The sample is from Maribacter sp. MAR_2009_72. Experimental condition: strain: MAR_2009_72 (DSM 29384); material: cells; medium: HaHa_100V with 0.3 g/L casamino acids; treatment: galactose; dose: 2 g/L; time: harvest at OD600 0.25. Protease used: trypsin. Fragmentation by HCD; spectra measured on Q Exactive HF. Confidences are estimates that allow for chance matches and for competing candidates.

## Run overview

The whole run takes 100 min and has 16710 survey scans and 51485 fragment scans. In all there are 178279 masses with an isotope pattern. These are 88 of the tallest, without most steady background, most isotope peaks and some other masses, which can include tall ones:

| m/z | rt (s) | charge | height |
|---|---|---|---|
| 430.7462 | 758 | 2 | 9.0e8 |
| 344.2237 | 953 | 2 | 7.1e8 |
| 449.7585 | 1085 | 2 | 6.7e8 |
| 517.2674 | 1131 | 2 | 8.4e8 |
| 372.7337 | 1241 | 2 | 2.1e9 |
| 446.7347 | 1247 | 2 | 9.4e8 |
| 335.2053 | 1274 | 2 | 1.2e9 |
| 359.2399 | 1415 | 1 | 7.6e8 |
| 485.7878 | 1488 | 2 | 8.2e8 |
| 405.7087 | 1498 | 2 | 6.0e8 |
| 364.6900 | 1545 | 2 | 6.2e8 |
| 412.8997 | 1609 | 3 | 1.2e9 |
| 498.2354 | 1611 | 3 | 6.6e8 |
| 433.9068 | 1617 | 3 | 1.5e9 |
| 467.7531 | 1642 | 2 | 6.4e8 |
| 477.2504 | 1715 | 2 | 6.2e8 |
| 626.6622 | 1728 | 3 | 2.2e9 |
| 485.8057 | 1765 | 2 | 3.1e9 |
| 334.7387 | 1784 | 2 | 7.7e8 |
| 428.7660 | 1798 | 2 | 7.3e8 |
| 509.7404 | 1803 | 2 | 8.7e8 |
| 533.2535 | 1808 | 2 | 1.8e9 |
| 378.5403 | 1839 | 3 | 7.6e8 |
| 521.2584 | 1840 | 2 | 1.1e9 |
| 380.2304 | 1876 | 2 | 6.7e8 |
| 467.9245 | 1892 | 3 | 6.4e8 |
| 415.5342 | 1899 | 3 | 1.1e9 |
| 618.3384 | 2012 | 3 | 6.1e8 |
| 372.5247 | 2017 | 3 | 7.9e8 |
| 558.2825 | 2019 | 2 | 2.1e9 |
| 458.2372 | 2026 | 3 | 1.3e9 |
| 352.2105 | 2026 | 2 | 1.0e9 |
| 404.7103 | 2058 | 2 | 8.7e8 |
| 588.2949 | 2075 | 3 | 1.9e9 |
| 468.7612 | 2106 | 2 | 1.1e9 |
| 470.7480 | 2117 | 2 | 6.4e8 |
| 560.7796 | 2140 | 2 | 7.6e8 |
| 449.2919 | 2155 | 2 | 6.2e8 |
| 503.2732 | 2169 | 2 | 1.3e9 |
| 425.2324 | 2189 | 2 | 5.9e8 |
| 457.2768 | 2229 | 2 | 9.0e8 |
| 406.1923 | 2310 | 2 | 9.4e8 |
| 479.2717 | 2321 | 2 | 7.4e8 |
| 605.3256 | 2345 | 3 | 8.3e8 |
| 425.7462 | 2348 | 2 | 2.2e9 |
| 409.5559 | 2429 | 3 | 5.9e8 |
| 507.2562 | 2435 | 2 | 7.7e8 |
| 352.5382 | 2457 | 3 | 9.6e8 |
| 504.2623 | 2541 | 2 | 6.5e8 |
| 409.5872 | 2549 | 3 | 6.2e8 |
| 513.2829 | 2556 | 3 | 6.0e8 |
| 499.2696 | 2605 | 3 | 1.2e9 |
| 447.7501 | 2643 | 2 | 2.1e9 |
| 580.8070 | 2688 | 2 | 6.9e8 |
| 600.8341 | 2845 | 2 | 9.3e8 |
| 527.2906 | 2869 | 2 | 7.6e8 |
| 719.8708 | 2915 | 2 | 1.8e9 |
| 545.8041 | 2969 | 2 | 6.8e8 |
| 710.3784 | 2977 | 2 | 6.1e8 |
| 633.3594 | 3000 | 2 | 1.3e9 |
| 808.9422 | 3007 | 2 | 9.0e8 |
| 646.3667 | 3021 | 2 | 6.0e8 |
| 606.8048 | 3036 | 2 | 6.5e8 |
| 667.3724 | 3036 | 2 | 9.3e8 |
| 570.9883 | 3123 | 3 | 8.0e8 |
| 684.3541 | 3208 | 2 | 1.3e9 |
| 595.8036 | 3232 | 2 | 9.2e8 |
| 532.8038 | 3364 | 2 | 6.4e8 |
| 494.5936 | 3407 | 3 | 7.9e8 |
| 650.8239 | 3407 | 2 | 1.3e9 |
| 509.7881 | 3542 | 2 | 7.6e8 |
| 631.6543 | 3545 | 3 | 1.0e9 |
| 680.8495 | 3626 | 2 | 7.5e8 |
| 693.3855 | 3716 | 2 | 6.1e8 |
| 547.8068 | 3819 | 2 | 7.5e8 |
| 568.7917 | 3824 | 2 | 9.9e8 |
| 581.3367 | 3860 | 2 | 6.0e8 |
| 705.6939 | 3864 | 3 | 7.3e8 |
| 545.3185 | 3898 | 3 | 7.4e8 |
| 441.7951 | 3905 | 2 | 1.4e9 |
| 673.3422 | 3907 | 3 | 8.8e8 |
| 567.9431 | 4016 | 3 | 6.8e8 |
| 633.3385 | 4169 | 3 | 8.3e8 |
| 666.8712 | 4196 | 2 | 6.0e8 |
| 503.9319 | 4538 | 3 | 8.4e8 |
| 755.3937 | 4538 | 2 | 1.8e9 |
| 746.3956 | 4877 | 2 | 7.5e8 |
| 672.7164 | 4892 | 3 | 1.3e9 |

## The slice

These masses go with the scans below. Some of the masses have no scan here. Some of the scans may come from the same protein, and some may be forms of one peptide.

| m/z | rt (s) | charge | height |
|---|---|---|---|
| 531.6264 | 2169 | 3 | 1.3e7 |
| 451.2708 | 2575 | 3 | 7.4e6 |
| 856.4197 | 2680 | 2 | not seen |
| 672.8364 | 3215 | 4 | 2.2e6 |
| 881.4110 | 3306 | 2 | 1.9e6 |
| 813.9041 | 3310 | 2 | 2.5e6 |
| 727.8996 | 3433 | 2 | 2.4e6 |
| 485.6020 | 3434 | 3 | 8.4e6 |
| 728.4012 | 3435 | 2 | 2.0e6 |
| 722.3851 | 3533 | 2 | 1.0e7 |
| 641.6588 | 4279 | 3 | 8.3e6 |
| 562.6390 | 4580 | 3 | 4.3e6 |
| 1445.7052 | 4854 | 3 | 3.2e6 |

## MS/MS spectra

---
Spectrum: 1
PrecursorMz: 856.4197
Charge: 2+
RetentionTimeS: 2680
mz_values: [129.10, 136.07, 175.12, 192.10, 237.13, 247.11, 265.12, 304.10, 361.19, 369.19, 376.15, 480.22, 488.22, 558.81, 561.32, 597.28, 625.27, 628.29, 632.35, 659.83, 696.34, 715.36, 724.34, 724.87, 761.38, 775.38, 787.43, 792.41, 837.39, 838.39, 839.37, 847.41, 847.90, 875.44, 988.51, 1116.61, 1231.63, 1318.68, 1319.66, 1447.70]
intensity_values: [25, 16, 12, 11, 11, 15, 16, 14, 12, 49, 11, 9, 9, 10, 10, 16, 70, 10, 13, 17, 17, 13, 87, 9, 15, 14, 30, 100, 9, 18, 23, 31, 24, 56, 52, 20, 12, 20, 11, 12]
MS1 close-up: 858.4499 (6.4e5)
Interpreted peaks:
136.07 imm Y
175.12 y1
237.13 a2
247.11 b2-H2O
265.12 b2
361.19 y2
376.15 b3-H2O
558.81 y9²⁺
561.32 y4
632.35 y5
659.83 y11²⁺
715.36 y12-H2O²⁺
724.34 y12²⁺
761.38 y6
837.39 b7
847.41 parent-H2O²⁺
847.90 parent-NH3²⁺
875.44 y7
988.51 y8
1116.61 y9
1231.63 y10
1318.68 y11
1447.70 y12
Sequences that fit: {"YTESDKLNEASIWR": 0.99}
From: Gliding motility protein (V1I91_20090, A0ABU7IZX6, Maribacter cobaltidurans)

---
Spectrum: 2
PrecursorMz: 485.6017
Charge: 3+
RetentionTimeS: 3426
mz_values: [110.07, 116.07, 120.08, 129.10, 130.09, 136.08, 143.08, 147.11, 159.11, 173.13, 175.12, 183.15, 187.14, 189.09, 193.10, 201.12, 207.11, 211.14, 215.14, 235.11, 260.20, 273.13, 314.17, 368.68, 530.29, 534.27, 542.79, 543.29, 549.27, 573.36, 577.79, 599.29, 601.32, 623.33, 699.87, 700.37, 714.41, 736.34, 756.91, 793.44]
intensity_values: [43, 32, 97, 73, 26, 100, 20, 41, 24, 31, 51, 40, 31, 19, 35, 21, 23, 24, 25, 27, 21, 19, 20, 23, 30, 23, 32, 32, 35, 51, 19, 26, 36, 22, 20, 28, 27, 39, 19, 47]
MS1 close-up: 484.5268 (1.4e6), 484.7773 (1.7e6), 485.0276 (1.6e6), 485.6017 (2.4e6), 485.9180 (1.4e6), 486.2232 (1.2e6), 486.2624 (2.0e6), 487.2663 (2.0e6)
Interpreted peaks:
120.08 imm F
129.10 y1-H2O
130.09 y1-NH3
136.08 imm Y
147.11 y1
187.14 y3²⁺
260.20 y2
314.17 AEL internal
549.27 b5
573.36 y5
793.44 y7
Sequences that fit: {"SKDFALGYAELLK": 0.99}
From: a variant or close relative of Gliding motility protein (V1I91_20090, A0ABU7IZX6, Maribacter cobaltidurans)

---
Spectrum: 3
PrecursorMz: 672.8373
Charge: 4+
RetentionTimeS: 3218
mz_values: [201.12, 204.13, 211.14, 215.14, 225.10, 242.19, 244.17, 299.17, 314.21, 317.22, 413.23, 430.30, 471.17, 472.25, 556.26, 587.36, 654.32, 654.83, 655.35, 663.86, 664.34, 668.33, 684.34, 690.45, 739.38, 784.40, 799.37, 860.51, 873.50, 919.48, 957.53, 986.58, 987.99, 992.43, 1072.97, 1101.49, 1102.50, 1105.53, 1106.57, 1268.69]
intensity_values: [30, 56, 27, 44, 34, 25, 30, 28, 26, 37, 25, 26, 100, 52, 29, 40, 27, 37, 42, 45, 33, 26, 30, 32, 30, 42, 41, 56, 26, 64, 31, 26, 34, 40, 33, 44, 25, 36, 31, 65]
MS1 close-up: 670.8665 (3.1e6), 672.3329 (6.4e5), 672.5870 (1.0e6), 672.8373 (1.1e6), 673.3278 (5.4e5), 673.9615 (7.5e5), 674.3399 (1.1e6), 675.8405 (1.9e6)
Interpreted peaks:
204.13 y2
225.10 b2
317.22 y3
430.30 y4
471.17 b4
690.45 y6
987.99 y17²⁺
Sequences that fit: {"HSMDIKDEERNPQTDEAFLLLGK selected as M+2": 0.90}
From: Gliding motility protein (V1I91_20090, A0ABU7IZX6, Maribacter cobaltidurans)

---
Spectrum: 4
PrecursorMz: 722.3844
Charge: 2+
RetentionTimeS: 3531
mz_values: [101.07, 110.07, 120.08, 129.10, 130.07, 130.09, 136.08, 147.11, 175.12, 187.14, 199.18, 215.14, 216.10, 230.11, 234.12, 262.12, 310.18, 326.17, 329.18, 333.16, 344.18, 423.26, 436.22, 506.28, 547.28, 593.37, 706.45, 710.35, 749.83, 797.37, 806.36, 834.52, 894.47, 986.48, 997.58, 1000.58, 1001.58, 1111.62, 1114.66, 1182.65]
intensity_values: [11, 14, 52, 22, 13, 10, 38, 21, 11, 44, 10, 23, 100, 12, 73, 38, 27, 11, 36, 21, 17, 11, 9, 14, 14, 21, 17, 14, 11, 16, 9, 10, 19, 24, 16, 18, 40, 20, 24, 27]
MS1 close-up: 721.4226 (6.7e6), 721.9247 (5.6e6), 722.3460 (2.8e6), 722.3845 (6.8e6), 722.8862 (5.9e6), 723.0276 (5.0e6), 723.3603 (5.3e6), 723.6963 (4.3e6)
Interpreted peaks:
101.07 imm Q
120.08 imm F
129.10 y1-H2O
130.09 y1-NH3
136.08 imm Y
147.11 y1
234.12 a2
262.12 b2
310.18 y2
333.16 b3
423.26 y3
593.37 y5
706.45 y6
834.52 y7
997.58 y8
1111.62 y9
1182.65 y10
Sequences that fit: {"NFANYQLGLIYK": 0.99}
From: Gliding motility protein (V1I91_20090, A0ABU7IZX6, Maribacter cobaltidurans)

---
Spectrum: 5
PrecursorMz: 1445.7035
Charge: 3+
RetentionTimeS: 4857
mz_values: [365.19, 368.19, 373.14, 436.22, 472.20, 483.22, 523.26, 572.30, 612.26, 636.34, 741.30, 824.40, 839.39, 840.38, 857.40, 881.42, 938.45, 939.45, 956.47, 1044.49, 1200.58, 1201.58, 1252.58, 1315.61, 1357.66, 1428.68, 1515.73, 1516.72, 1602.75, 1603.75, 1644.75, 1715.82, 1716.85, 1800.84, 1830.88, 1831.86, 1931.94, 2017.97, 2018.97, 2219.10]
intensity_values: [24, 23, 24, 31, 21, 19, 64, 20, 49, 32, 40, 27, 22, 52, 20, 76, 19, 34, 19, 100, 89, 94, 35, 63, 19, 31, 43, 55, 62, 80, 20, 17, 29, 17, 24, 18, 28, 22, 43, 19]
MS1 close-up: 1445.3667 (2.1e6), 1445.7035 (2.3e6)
Interpreted peaks:
572.30 b6
1200.58 y9
1201.58 y20-NH3²⁺
1357.66 y23-H2O²⁺
Sequences that fit: {"AVSNISEATGEVLADSGSPEAVVSEEEKFSLDFYM[Oxidation]DRIPK selected as M+2": 0.40, "other": 0.60}
From: a variant or close relative of Gliding motility protein (V1I91_20090, A0ABU7IZX6, Maribacter cobaltidurans), if the peptide is right

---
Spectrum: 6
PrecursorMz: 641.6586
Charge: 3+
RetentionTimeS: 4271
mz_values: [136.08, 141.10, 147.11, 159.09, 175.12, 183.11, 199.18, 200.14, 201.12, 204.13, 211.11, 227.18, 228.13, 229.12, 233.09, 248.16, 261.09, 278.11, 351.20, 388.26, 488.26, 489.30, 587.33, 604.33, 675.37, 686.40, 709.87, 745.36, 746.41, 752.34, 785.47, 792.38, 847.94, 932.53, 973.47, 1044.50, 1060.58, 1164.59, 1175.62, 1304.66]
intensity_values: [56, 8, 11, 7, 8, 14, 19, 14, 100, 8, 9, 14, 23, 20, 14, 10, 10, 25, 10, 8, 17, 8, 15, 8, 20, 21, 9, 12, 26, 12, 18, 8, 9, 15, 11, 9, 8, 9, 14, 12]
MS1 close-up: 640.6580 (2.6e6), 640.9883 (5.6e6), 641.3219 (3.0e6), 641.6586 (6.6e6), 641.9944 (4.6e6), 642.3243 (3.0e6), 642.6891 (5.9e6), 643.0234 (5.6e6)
Interpreted peaks:
136.08 imm Y
147.11 y1
200.14 NL-CO internal
201.12 a2
211.11 b2-H2O
228.13 NL internal
229.12 b2
278.11 YN internal
351.20 y3
488.26 y4
587.33 y5
686.40 y6
785.47 y7
847.94 y14²⁺
932.53 y8
1060.58 y9
1175.62 y10
1304.66 y11
Sequences that fit: {"DIYNLEDQFVVVHGFK": 0.99}
From: a variant or close relative of Gliding motility protein (V1I91_20090, A0ABU7IZX6, Maribacter cobaltidurans)

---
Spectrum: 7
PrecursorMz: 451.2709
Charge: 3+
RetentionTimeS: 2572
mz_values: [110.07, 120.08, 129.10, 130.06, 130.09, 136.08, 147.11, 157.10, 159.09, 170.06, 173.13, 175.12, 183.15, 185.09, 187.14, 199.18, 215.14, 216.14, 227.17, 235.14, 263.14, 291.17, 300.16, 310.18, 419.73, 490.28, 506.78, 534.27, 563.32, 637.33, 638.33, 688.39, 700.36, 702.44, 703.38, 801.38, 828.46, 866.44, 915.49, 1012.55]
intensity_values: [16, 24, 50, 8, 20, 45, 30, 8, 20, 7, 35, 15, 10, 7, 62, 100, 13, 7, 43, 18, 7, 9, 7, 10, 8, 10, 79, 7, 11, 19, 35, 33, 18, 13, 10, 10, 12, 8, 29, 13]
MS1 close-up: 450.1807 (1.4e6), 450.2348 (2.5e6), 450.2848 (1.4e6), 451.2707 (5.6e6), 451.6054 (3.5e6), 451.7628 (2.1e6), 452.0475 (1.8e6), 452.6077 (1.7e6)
Interpreted peaks:
129.10 y1-H2O
130.09 y1-NH3
136.08 imm Y
147.11 y1
157.10 PS-CO internal
185.09 PS internal
199.18 a2
227.17 b2
310.18 y2
506.78 y8²⁺
563.32 y9²⁺
700.36 y5
828.46 y6
915.49 y7
1012.55 y8
Sequences that fit: {"LILPSKYNLYK": 0.99}
From: Gliding motility protein (V1I91_20090, A0ABU7IZX6, Maribacter cobaltidurans)

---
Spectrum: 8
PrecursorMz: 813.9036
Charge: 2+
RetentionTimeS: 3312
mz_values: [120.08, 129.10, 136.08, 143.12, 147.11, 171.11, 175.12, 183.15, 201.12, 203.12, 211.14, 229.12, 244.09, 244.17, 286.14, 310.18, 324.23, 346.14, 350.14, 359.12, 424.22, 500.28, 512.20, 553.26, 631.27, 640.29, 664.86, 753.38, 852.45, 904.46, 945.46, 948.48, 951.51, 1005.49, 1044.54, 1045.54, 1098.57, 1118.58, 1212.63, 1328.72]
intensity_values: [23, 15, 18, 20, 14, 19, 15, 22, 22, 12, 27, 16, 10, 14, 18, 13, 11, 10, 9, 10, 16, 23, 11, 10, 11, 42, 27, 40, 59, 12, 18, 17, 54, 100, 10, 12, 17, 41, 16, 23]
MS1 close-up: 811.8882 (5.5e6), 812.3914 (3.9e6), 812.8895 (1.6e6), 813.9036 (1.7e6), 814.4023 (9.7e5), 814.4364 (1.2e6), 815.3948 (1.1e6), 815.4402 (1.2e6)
Interpreted peaks:
120.08 imm F
129.10 y1-H2O
136.08 imm Y
143.12 a2
147.11 y1
171.11 b2
201.12 LS internal
244.09 EN internal
286.14 b3
310.18 y2
359.12 DEN internal
424.22 y3
512.20 b5-NH3
553.26 y4
640.29 y5
753.38 y6
852.45 y7
951.51 y8
1098.57 y9
1212.63 y10
Sequences that fit: {"VADENFVVLSENYK": 0.99}
From: a variant or close relative of Gliding motility protein (V1I91_20090, A0ABU7IZX6, Maribacter cobaltidurans)
Likely interfering peptide: DIAPLIGSANTTVEAR [z=2] - y1 175.12, b2 229.12, y9 948.48, y10 1005.49, y11 1118.58, y13 1328.72

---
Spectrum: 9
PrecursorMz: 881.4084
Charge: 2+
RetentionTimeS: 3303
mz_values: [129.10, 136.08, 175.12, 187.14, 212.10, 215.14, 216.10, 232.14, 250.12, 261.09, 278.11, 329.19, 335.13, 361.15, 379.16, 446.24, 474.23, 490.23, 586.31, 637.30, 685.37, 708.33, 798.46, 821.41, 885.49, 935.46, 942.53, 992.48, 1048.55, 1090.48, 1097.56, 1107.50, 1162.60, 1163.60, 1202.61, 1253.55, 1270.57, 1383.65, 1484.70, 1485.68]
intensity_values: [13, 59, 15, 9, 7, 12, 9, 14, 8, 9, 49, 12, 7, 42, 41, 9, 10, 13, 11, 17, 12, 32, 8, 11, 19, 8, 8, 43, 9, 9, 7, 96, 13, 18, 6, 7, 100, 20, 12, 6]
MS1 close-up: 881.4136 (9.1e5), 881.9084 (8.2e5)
Interpreted peaks:
136.08 imm Y
175.12 y1
187.14 TL-CO internal
215.14 TL internal
216.10 NT internal
232.14 y2
250.12 a2
261.09 b2-NH3
278.11 b2
361.15 b3-H2O
379.16 b3
446.24 NIAF internal
474.23 b4-H2O
490.23 y4
637.30 y5
708.33 y6
821.41 y7
935.46 y8
992.48 y9
1090.48 y10-NH3
1107.50 y10
1253.55 y11-NH3
1270.57 y11
1383.65 y12
1484.70 y13
Sequences that fit: {"YNTLYN[Deamidated]GNIAFEEGR": 0.99}
From: Gliding motility protein (V1I91_20090, A0ABU7IZX6, Maribacter cobaltidurans)

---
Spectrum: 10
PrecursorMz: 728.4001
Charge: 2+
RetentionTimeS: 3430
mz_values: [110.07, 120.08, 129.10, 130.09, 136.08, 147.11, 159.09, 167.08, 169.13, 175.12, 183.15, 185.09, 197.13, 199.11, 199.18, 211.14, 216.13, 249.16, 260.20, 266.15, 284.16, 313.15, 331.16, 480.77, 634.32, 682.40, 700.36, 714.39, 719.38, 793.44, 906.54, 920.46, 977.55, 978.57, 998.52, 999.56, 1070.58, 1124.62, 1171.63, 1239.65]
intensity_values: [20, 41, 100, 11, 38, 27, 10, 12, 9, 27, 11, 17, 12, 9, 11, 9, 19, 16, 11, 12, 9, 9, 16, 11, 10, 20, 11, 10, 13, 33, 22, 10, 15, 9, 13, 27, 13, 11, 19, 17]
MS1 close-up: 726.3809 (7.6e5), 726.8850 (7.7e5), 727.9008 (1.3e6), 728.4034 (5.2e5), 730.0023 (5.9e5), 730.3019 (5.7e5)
Interpreted peaks:
120.08 imm F
129.10 y1-H2O
130.09 y1-NH3
136.08 imm Y
147.11 y1
199.11 b2-NH3
216.13 b2
260.20 y2
313.15 b3-H2O
331.16 b3
480.77 y9-NH3²⁺
719.38 b7
793.44 y7
906.54 y8
977.55 y9
1124.62 y10
1239.65 y11
Sequences that fit: {"SKDFALGYAELLK selected as M+1": 0.99}
From: a variant or close relative of Gliding motility protein (V1I91_20090, A0ABU7IZX6, Maribacter cobaltidurans)

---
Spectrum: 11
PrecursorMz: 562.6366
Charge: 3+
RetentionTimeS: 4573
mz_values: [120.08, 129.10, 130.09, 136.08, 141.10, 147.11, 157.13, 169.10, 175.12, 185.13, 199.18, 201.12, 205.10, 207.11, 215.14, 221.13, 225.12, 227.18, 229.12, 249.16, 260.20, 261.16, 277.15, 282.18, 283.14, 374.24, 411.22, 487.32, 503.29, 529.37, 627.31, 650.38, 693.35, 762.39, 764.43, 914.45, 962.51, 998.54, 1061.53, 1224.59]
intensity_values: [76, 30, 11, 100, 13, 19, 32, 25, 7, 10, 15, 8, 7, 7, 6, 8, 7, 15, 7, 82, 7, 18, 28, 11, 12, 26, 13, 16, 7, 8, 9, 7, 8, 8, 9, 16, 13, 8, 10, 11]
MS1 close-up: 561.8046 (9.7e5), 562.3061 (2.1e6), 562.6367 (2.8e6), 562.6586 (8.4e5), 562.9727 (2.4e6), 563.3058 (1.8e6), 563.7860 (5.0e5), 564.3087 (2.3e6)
Interpreted peaks:
120.08 imm F
129.10 y1-H2O
130.09 y1-NH3
136.08 imm Y
141.10 PA-CO internal
147.11 y1
157.13 AL-CO internal
169.10 PA internal
185.13 AL internal
199.18 IL-CO internal
227.18 IL internal
249.16 a2
261.16 y2
277.15 b2
282.18 IPA internal
374.24 y3
411.22 PALE internal
487.32 y4
650.38 y5
764.43 y6
998.54 y8
Sequences that fit: {"YIPALESFNYILNK selected as M+1": 0.99}
From: Gliding motility protein (V1I91_20090, A0ABU7IZX6, Maribacter cobaltidurans)

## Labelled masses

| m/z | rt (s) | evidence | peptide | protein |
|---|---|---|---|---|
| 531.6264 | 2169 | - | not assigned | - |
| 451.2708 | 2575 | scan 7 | LILPSKYNLYK | Gliding motility protein (A0ABU7IZX6) |
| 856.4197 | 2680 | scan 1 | YTESDKLNEASIWR | Gliding motility protein (A0ABU7IZX6) |
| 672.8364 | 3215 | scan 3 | HSMDIKDEERNPQTDEAFLLLGK selected as M+2 | Gliding motility protein (A0ABU7IZX6) |
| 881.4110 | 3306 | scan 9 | YNTLYN[Deamidated]GNIAFEEGR | Gliding motility protein (A0ABU7IZX6) |
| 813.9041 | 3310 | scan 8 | VADENFVVLSENYK | a variant or close relative of Gliding motility protein (A0ABU7IZX6) |
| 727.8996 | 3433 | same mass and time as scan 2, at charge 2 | SKDFALGYAELLK | a variant or close relative of Gliding motility protein (A0ABU7IZX6) |
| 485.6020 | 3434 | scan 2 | SKDFALGYAELLK | a variant or close relative of Gliding motility protein (A0ABU7IZX6) |
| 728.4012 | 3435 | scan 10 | SKDFALGYAELLK selected as M+1 | a variant or close relative of Gliding motility protein (A0ABU7IZX6) |
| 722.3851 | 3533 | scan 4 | NFANYQLGLIYK | Gliding motility protein (A0ABU7IZX6) |
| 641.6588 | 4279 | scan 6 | DIYNLEDQFVVVHGFK | a variant or close relative of Gliding motility protein (A0ABU7IZX6) |
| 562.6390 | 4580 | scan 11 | YIPALESFNYILNK selected as M+1 | Gliding motility protein (A0ABU7IZX6) |
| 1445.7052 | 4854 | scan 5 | AVSNISEATGEVLADSGSPEAVVSEEEKFSLDFYM[Oxidation]DRIPK selected as M+2 (only a guess) | a variant or close relative of Gliding motility protein (A0ABU7IZX6), if the peptide is right |

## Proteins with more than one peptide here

- Scans 1, 2, 3, 4, 6, 7, 8, 9, 10 and 11: 9 peptides of Gliding motility protein (V1I91_20090, A0ABU7IZX6, Maribacter cobaltidurans) or of its close relatives. Scan 5 may belong here too.